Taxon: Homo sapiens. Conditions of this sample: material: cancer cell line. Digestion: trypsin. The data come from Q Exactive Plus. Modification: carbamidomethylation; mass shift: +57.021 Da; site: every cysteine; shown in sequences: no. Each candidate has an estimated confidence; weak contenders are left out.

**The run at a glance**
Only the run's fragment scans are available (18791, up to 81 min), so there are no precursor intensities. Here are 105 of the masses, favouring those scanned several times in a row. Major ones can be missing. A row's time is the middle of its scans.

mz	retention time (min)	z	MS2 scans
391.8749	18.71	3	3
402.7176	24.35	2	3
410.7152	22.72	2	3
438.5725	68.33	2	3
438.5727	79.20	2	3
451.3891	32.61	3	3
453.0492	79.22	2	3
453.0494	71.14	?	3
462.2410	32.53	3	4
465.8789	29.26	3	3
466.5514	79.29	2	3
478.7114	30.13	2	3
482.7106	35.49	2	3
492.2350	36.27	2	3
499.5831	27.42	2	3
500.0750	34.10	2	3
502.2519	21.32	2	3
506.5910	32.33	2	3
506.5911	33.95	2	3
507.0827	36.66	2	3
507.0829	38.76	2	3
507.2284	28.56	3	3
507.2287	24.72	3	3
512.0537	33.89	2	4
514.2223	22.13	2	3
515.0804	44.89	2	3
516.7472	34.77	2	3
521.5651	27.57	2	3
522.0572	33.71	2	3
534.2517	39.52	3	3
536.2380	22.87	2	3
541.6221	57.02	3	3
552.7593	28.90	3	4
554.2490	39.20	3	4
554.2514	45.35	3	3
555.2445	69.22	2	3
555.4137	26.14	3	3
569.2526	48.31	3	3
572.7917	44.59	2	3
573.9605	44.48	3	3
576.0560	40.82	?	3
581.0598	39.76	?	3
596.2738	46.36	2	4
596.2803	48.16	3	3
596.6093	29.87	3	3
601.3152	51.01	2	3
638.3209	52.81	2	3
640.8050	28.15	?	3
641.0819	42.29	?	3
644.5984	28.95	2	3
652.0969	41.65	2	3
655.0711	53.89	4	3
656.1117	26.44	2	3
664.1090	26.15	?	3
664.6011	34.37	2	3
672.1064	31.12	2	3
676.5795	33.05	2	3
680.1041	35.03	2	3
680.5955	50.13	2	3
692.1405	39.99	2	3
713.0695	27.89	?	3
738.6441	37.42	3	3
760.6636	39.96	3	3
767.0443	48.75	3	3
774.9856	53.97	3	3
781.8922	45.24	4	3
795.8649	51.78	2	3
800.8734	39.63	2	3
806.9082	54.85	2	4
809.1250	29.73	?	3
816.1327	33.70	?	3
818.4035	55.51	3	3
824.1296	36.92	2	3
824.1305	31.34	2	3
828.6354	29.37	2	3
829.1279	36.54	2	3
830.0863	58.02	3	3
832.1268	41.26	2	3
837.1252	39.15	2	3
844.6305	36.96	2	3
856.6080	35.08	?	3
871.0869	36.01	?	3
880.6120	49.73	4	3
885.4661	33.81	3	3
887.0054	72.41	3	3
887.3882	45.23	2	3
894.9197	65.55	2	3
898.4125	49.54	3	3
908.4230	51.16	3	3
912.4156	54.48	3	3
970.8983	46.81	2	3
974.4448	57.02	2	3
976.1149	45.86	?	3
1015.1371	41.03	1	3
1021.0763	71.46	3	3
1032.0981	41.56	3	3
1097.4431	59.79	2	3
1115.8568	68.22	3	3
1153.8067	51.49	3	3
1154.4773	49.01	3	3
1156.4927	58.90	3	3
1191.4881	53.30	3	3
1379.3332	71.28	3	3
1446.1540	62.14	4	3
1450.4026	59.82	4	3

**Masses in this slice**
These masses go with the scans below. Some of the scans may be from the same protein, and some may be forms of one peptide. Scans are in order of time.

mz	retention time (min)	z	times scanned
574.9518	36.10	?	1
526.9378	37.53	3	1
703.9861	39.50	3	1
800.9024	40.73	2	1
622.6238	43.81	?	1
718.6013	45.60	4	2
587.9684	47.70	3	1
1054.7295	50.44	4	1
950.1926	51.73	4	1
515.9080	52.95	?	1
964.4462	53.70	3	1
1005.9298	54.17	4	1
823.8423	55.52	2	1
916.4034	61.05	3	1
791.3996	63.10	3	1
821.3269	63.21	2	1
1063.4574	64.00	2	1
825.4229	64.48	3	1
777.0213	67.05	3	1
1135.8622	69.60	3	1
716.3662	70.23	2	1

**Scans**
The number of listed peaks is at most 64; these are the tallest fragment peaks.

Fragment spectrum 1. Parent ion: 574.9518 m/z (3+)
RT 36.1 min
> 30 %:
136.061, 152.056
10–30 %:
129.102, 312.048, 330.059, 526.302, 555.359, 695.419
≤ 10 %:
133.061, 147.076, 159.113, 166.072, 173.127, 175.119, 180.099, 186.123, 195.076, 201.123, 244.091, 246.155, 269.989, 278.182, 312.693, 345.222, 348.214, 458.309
Plausible peptides:
* GKELSDQATAS(+79.97)PIVAR | firm
From: WD repeat-containing protein 44 (WDR44, Q5JSH3)
Peak labels: 175.119 -> y1; 186.123 -> b2; 246.155 -> y2; 278.182 -> y5 2+; 312.693 -> y6-H3PO4 2+; 345.222 -> y3; 348.214 -> y7-H3PO4 2+; 458.309 -> y4; 555.359 -> y5; 695.419 -> y7-H3PO4

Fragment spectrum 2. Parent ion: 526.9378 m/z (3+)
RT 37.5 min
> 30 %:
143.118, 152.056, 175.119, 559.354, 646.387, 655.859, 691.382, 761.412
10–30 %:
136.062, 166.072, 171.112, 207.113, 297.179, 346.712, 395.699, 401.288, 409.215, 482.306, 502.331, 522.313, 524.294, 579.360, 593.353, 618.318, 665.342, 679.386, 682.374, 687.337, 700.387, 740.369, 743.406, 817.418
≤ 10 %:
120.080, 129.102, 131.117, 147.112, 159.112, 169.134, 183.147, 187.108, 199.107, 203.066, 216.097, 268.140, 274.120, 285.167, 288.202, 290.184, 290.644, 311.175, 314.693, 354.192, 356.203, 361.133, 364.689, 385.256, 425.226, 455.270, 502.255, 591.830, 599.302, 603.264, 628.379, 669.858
Plausible peptides:
* VAQRS(+79.97)PVDSGTILR | firm
From: Centromere protein F (CENPF, P49454)
Peak labels: 143.118 -> a2; 171.112 -> b2; 175.119 -> y1; 203.066 -> int(DS); 285.167 -> int(QR); 288.202 -> y2; 311.175 -> b6-H3PO4 2+; 314.693 -> y6-H2O 2+; 356.203 -> int(AQR); 361.133 -> int(DSGT); 401.288 -> y3; 455.270 -> b4; 502.331 -> y4; 524.294 -> b5-H3PO4; 559.354 -> y5; 591.830 -> y11-H3PO4 2+; 628.379 -> y6-H2O; 646.387 -> y6; 655.859 -> y12-H3PO4 2+; 691.382 -> y13-H3PO4 2+; 740.369 -> y13 2+; 743.406 -> y7-H2O; 761.412 -> y7

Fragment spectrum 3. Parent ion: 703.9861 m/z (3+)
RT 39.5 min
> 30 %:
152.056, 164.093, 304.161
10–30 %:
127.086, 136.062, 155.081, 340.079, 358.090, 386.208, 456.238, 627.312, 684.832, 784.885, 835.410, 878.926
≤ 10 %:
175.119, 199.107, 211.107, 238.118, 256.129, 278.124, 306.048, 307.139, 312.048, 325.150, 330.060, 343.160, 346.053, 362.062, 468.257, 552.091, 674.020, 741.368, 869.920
Plausible peptides:
* GPTSTSIDNIDGT(+79.97)PVRDER | firm
From: Regulation of nuclear pre-mRNA domain-containing protein 2 (RPRD2, Q5VT52)
Peak labels: 127.086 -> a2; 155.081 -> b2; 175.119 -> y1; 199.107 -> int(PT); 238.118 -> b3-H2O; 256.129 -> b3; 304.161 -> y2; 325.150 -> b4-H2O; 343.160 -> b4; 386.208 -> y6 2+; 456.238 -> y8-H3PO4 2+; 468.257 -> int(PVRD); 627.312 -> y11-H3PO4 2+; 684.832 -> y12-H3PO4 2+; 741.368 -> y13-H3PO4 2+; 784.885 -> y14-H3PO4 2+; 835.410 -> y15-H3PO4 2+; 878.926 -> y16-H3PO4 2+

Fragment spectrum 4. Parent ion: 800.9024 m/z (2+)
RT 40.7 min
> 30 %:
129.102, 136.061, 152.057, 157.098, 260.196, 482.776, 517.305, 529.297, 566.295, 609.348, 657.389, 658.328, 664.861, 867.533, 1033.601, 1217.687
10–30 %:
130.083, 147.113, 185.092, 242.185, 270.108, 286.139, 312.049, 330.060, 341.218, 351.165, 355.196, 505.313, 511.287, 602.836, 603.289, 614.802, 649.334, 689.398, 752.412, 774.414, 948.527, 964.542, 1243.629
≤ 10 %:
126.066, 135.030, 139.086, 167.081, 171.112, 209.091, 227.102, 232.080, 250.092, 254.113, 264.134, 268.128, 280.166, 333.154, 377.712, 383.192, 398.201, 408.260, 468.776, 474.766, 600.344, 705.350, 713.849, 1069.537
Plausible peptides:
* GVEPSPS(+79.97)PIKPGDIK | firm
From: Ubiquitin recognition factor in ER-associated degradation protein 1 (UFD1, Q92890)
Peak labels: 129.102 -> a2; 139.086 -> b2-H2O; 147.113 -> y1; 157.098 -> b2; 167.081 -> int(PS-H2O); 185.092 -> int(PS); 209.091 -> int(EP-H2O); 227.102 -> int(EP); 242.185 -> y2-H2O; 260.196 -> y2; 268.128 -> b3-H2O; 270.108 -> int(PGD); 286.139 -> b3; 355.196 -> a4; 383.192 -> b4; 398.201 -> int(KPGD); 468.776 -> y9-H3PO4 2+; 511.287 -> y5-H2O; 517.305 -> y10-H3PO4 2+; 529.297 -> y5; 566.295 -> y10 2+; 603.289 -> int(PS(+79.97)PIK); 609.348 -> y12-H3PO4 2+; 649.334 -> y12-H2O 2+; 657.389 -> y6; 658.328 -> y12 2+; 713.849 -> y13-H2O 2+; 867.533 -> y8; 1033.601 -> y10-H3PO4; 1217.687 -> y12-H3PO4; 1243.629 -> b13-H3PO4

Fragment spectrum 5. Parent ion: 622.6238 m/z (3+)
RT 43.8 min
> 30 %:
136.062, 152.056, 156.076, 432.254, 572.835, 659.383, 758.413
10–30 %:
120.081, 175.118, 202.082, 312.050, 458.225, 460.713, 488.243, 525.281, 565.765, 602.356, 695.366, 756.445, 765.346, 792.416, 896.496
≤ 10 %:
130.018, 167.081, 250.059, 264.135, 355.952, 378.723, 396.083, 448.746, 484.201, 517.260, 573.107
Plausible peptides:
* SNIHSSVM(+15.99)AS(+79.97)PGGLSAVR | fair
* SNIHSS(+79.97)VM(+15.99)ASPGGLSAVR | speculative
* SNIHS(+79.97)SVM(+15.99)ASPGGLSAVR | speculative
From: Anillin (ANLN, Q9NQW6)
Peak labels for the leading candidate: 175.118 -> y1; 202.082 -> b2; 378.723 -> y8 2+; 432.254 -> y4; 448.746 -> y10-H3PO4 2+; 602.356 -> y6; 659.383 -> y7; 756.445 -> y8; 896.496 -> y10-H3PO4

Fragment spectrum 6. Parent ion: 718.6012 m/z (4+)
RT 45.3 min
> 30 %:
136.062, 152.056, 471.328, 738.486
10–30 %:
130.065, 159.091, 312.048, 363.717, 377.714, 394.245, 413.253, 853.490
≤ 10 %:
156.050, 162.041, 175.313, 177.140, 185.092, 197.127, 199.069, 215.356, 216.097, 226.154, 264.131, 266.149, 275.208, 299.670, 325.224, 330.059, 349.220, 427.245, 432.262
Plausible peptides:
* KPPAPPS(+79.97)PVQSQSPSTNWS(+79.97)PAVPVKK | speculative
* KPPAPPS(+79.97)PVQSQS(+79.97)PSTNWSPAVPVKK | speculative
* KPPAPPS(+79.97)PVQSQSPS(+79.97)TNWSPAVPVKK | speculative
From: Serine/arginine repetitive matrix protein 1 (SRRM1, Q8IYB3), if the peptide is right
Peak labels for the leading candidate: 159.091 -> imm. W; 226.154 -> b2; 266.149 -> int(PPA); 275.208 -> y2; 325.224 -> int(PVK); 377.714 -> b8-H3PO4 2+; 394.245 -> b4; 427.245 -> b9-H3PO4 2+; 471.328 -> y4; 738.486 -> y7; 853.490 -> b9-H3PO4

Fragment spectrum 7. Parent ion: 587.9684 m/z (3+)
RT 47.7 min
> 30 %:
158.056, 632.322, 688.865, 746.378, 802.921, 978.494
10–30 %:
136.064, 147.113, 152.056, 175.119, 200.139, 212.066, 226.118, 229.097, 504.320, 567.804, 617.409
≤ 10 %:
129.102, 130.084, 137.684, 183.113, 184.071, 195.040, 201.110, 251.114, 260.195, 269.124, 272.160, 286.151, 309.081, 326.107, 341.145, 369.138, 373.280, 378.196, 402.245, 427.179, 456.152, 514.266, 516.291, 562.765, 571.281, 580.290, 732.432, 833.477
Plausible peptides: unassigned

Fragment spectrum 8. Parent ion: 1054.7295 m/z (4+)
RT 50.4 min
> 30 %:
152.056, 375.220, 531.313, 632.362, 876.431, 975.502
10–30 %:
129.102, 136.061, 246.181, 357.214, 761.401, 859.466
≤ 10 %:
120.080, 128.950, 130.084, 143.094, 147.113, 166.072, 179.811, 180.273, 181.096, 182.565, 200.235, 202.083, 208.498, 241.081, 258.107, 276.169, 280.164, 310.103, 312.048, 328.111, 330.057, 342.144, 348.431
Plausible peptides:
* FKVQGEAVSNIQENTQT(+79.97)PTVQEESEEEEVDETGVEVK | tentative
* FKVQGEAVSNIQENTQTPTVQEES(+79.97)EEEEVDETGVEVK | speculative
* FKVQGEAVS(+79.97)NIQENTQTPTVQEESEEEEVDETGVEVK | speculative
* FKVQGEAVSNIQENT(+79.97)QTPTVQEESEEEEVDETGVEVK | speculative
From: Nascent polypeptide-associated complex subunit alpha (NACA, Q13765), if the peptide is right
Peak labels for the leading candidate: 120.080 -> imm. F; 129.102 -> y1-H2O; 130.084 -> y1-NH3; 147.113 -> y1; 202.083 -> int(SN); 246.181 -> y2; 258.107 -> int(QE); 276.169 -> b2; 357.214 -> y3-H2O; 375.220 -> y3; 531.313 -> y5; 632.362 -> y6; 761.401 -> y7; 859.466 -> b8; 876.431 -> y8; 975.502 -> y9

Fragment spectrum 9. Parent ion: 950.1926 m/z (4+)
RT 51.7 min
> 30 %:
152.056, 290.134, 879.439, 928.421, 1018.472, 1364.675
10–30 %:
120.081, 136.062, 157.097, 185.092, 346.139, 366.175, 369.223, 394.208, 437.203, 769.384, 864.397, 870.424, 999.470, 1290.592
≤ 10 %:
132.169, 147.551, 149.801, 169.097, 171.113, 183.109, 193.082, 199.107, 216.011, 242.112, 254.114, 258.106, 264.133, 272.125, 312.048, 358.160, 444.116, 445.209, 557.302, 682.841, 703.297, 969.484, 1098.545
Plausible peptides:
* VEHPNGTGVLGPHS(+79.97)PPAQPTPGPPDNTLQETGTFPSS | tentative
* VEHPNGT(+79.97)GVLGPHSPPAQPTPGPPDNTLQETGTFPSS | speculative
From: tRNA (uracil-5-)-methyltransferase homolog A (TRMT2A, Q8IZ69), if the peptide is right
Peak labels for the leading candidate: 120.081 -> imm. F; 157.097 -> int(GV); 169.097 -> int(PA); 171.113 -> int(LG); 185.092 -> int(PS); 193.082 -> y2; 199.107 -> int(PT); 258.106 -> int(QE); 272.125 -> y3-H2O; 290.134 -> y3; 366.175 -> b3; 394.208 -> int(PPAQ); 437.203 -> y4; 682.841 -> b14-H3PO4 2+; 864.397 -> b17 2+; 879.439 -> b18-H3PO4 2+; 928.421 -> b18 2+; 1018.472 -> b20-H2O 2+; 1364.675 -> b14-H3PO4

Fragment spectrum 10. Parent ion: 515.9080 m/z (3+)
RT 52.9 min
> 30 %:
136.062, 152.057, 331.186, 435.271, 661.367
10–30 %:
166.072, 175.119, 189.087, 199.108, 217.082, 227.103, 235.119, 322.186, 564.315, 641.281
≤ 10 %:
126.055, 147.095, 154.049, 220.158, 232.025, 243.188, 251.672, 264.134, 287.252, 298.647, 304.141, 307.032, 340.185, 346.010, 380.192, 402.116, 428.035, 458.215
Plausible peptides:
* SEPHS(+79.97)PGIPEIFR | firm
From: Zinc finger protein 280C (ZNF280C, Q8ND82)
Peak labels: 175.119 -> y1; 189.087 -> a2; 199.108 -> int(EP-CO); 217.082 -> b2; 227.103 -> int(EP); 235.119 -> int(PH); 322.186 -> y2; 331.186 -> y5 2+; 340.185 -> int(IPE); 402.116 -> int(PHS(+79.97)); 435.271 -> y3; 564.315 -> y4; 661.367 -> y5

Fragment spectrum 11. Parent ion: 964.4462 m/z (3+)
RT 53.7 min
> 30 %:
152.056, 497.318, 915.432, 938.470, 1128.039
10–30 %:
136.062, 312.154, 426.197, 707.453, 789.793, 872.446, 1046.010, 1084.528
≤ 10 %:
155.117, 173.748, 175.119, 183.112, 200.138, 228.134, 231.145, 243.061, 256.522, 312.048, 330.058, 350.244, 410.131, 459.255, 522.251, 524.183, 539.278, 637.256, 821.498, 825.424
Plausible peptides:
* S(+79.97)LENIYSEPEGQECGPSINPLPKPR | good
From: DENN domain-containing protein 2C (DENND2C, Q68D51)
Peak labels: 175.119 -> y1; 183.112 -> b2-H3PO4; 200.138 -> int(NI-CO); 228.134 -> int(NI); 312.154 -> b3-H3PO4; 410.131 -> b3; 426.197 -> b4-H3PO4; 497.318 -> y4; 539.278 -> b5-H3PO4; 637.256 -> b5; 707.453 -> y6; 821.498 -> y7; 825.424 -> y15 2+; 938.470 -> y17 2+; 1128.039 -> y20 2+

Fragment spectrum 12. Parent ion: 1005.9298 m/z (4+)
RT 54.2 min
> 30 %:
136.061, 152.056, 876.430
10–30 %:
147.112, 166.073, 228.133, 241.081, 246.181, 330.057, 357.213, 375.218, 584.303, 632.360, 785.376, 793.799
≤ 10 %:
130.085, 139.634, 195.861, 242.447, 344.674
Plausible peptides:
* VQGEAVSNIQENTQT(+79.97)PTVQEES(+79.97)EEEEVDETGVEVK | speculative
* VQGEAVSNIQENT(+79.97)QT(+79.97)PTVQEESEEEEVDETGVEVK | speculative
* VQGEAVSNIQENTQT(+79.97)PT(+79.97)VQEESEEEEVDETGVEVK | speculative
From: Nascent polypeptide-associated complex subunit alpha (NACA, Q13765), if the peptide is right
Peak labels for the leading candidate: 130.085 -> y1-NH3; 147.112 -> y1; 228.133 -> b2; 246.181 -> y2; 357.213 -> y3-H2O; 375.218 -> y3; 584.303 -> b6; 632.360 -> y6; 785.376 -> b8; 876.430 -> y8

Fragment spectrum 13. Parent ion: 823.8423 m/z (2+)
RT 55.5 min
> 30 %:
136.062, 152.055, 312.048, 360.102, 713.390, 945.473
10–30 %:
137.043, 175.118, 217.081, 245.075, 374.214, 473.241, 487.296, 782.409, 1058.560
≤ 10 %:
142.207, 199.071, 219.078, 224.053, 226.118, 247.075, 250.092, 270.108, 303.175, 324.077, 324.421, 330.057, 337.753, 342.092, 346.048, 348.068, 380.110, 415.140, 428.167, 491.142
Plausible peptides:
* DEDMLYS(+79.97)PELAQR | firm
From: WW domain-binding protein 11 (WBP11, Q9Y2W2)
Peak labels: 175.118 -> y1; 217.081 -> a2; 219.078 -> int(DM-CO); 245.075 -> b2; 247.075 -> int(DM); 303.175 -> y2; 342.092 -> b3-H2O; 360.102 -> b3; 374.214 -> y3; 473.241 -> y8-H3PO4 2+; 487.296 -> y4; 491.142 -> b4; 713.390 -> y6; 782.409 -> y7-H3PO4; 945.473 -> y8-H3PO4; 1058.560 -> y9-H3PO4

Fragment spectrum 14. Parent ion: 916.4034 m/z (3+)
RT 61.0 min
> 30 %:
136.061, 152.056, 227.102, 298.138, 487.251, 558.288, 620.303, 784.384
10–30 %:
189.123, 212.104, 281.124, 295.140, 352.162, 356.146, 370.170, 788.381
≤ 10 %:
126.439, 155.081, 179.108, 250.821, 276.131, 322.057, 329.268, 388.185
Plausible peptides:
* FQSCLSPEEPAPES(+79.97)PQVPEAPGGSAV | tentative
* FQSCLS(+79.97)PEEPAPESPQVPEAPGGSAV | speculative
From: Isoform 2 of TSC22 domain family protein 3 (TSC22D3, Q99576-3) (or a close relative), if the peptide is right
Peak labels for the leading candidate: 189.123 -> y2; 212.104 -> int(PGG); 276.131 -> b2; 298.138 -> int(EPA); 356.146 -> int(PEE); 370.170 -> int(PGGSA); 487.251 -> y6; 558.288 -> y7; 784.384 -> y9

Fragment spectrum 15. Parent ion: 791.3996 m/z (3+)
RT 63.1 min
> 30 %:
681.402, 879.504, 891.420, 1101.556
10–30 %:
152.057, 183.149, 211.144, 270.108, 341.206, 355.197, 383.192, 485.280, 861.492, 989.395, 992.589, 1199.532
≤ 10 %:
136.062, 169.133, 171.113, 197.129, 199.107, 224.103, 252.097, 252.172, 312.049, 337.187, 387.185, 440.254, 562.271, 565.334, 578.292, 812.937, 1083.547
Plausible peptides:
* ASLDSAGGSGSS(+79.97)PILLPTPVVGGPR | speculative
* ASLDS(+79.97)AGGSGSSPILLPTPVVGGPR | speculative
* ASLDSAGGSGS(+79.97)SPILLPTPVVGGPR | speculative
* ASLDSAGGS(+79.97)GSSPILLPTPVVGGPR | speculative
From: Rhotekin (RTKN, Q9BST9), if the peptide is right
Peak labels for the leading candidate: 169.133 -> int(PV-CO); 171.113 -> int(PT-CO); 183.149 -> int(PI-CO); 197.129 -> int(PV); 199.107 -> int(PT); 211.144 -> int(PI); 341.206 -> y7 2+; 387.185 -> b4; 440.254 -> y9 2+; 485.280 -> y5; 681.402 -> y7; 861.492 -> y9-H2O; 879.504 -> y9; 992.589 -> y10

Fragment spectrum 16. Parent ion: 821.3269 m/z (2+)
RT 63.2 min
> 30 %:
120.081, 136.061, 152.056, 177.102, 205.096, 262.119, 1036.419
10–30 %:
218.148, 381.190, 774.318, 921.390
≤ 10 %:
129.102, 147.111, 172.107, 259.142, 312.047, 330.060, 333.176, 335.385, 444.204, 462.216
Plausible peptides:
* GFGFVDFNS(+79.97)EEDAK | firm
From: Nucleolin (NCL, P19338)
Peak labels: 120.081 -> imm. F; 129.102 -> y1-H2O; 147.111 -> y1; 177.102 -> a2; 205.096 -> b2; 218.148 -> y2; 262.119 -> b3; 333.176 -> y3; 444.204 -> y4-H2O; 462.216 -> y4; 774.318 -> y7-H3PO4; 921.390 -> y8-H3PO4; 1036.419 -> y9-H3PO4

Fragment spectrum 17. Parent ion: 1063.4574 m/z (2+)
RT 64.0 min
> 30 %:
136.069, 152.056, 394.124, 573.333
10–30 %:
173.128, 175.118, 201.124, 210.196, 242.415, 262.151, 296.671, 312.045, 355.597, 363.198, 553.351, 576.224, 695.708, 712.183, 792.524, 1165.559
Plausible peptides:
* SIYDDISS(+79.97)PGLGST(+79.97)PLTSR | tentative
* SIYDDISS(+79.97)PGLGS(+79.97)TPLTSR | speculative
* SIYDDIS(+79.97)SPGLGST(+79.97)PLTSR | speculative
* SIYDDIS(+79.97)SPGLGS(+79.97)TPLTSR | speculative
From: Nucleoporin NUP35 (NUP35, Q8NFH5), if the peptide is right
Peak labels for the leading candidate: 173.128 -> a2; 175.118 -> y1; 201.124 -> b2; 262.151 -> y2; 363.198 -> y3; 394.124 -> int(YDD); 573.333 -> y5; 576.224 -> b5-H2O; 1165.559 -> y11

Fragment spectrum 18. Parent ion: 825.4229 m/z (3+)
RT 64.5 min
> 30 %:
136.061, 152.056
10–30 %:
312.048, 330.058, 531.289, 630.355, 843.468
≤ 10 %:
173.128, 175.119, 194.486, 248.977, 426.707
Plausible peptides:
* VVVVFS(+79.97)PDLTLYHFFNEVLR | speculative
* VVVVFSPDLTLY(+79.97)HFFNEVLR | speculative
* VVVVFSPDLT(+79.97)LYHFFNEVLR | speculative
From: Taste receptor type 1 member 2 (TAS1R2, Q8TE23), if the peptide is right
Peak labels for the leading candidate: 175.119 -> y1; 531.289 -> y8 2+; 630.355 -> y5

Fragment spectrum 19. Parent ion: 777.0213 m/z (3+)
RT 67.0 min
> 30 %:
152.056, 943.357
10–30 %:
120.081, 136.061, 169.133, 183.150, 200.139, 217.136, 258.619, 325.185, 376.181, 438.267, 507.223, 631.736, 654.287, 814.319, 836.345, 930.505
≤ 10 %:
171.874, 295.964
Plausible peptides:
* LMSSNSTDLPLNIECFMNDK | good
From: Heat shock protein 105 kDa (HSPH1, Q92598)
Peak labels: 120.081 -> imm. F; 217.136 -> a2; 325.185 -> int(PLN); 376.181 -> y3; 438.267 -> int(LPLN); 507.223 -> y4; 654.287 -> y5; 814.319 -> y6; 836.345 -> b8; 943.357 -> y7

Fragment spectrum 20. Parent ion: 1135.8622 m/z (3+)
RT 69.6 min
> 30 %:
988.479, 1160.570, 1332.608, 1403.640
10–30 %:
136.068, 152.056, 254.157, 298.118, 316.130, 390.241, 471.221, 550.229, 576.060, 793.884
Plausible peptides:
* LTPRPSPS(+79.97)PMIESTPMSIAGDATPLLDEMDR | speculative
* LTPRPS(+79.97)PSPMIESTPMSIAGDATPLLDEMDR | speculative
* LT(+79.97)PRPSPSPMIESTPMSIAGDATPLLDEMDR | speculative
* LTPRPSPSPMIEST(+79.97)PMSIAGDATPLLDEMDR | speculative
From: Transcription elongation factor SPT6 (SUPT6H, Q7KZ85), if the peptide is right
Peak labels for the leading candidate: 316.130 -> int(PMS); 550.229 -> y4; 793.884 -> y15-NH3 2+; 988.479 -> y8; 1160.570 -> y10; 1332.608 -> y12; 1403.640 -> y13

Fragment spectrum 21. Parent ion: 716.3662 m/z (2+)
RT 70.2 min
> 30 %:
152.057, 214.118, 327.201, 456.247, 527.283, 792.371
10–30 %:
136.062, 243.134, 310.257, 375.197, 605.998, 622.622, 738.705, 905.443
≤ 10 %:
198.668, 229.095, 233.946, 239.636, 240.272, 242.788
Plausible peptides: no reliable match

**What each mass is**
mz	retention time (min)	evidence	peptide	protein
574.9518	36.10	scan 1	GKELSDQATAS(+79.97)PIVAR	WDR44
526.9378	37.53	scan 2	VAQRS(+79.97)PVDSGTILR	CENPF
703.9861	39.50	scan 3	GPTSTSIDNIDGT(+79.97)PVRDER	RPRD2
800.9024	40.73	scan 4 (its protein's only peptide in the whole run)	GVEPSPS(+79.97)PIKPGDIK	UFD1 (rests on one peptide)
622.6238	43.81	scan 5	SNIHSSVM(+15.99)AS(+79.97)PGGLSAVR (site uncertain)	ANLN
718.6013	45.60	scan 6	KPPAPPS(+79.97)PVQSQSPSTNWS(+79.97)PAVPVKK (only a guess)	SRRM1, if the peptide is right
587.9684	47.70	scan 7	unknown	-
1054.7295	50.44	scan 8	FKVQGEAVSNIQENTQT(+79.97)PTVQEESEEEEVDETGVEVK (only a guess)	NACA, if the peptide is right
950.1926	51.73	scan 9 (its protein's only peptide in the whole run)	VEHPNGTGVLGPHS(+79.97)PPAQPTPGPPDNTLQETGTFPSS (only a guess)	TRMT2A, if the peptide is right (rests on one peptide)
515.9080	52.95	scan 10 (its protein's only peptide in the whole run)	SEPHS(+79.97)PGIPEIFR	ZNF280C (rests on one peptide)
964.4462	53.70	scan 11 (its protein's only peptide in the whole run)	S(+79.97)LENIYSEPEGQECGPSINPLPKPR	DENND2C (rests on one peptide)
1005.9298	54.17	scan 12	VQGEAVSNIQENTQT(+79.97)PTVQEES(+79.97)EEEEVDETGVEVK (only a guess)	NACA, if the peptide is right
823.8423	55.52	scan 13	DEDMLYS(+79.97)PELAQR	WBP11
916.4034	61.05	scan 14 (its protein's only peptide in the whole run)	FQSCLSPEEPAPES(+79.97)PQVPEAPGGSAV (only a guess)	TSC22D3 (or a close relative), if the peptide is right (rests on one peptide)
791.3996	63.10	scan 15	ASLDSAGGSGSS(+79.97)PILLPTPVVGGPR (only a guess)	RTKN, if the peptide is right
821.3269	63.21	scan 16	GFGFVDFNS(+79.97)EEDAK	NCL
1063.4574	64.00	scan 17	SIYDDISS(+79.97)PGLGST(+79.97)PLTSR (only a guess)	NUP35, if the peptide is right
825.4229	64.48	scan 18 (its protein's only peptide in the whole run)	VVVVFS(+79.97)PDLTLYHFFNEVLR (only a guess)	TAS1R2, if the peptide is right (rests on one peptide)
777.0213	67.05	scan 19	LMSSNSTDLPLNIECFMNDK	HSPH1
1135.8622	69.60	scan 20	LTPRPSPS(+79.97)PMIESTPMSIAGDATPLLDEMDR (only a guess)	SUPT6H, if the peptide is right
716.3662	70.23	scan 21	unknown	-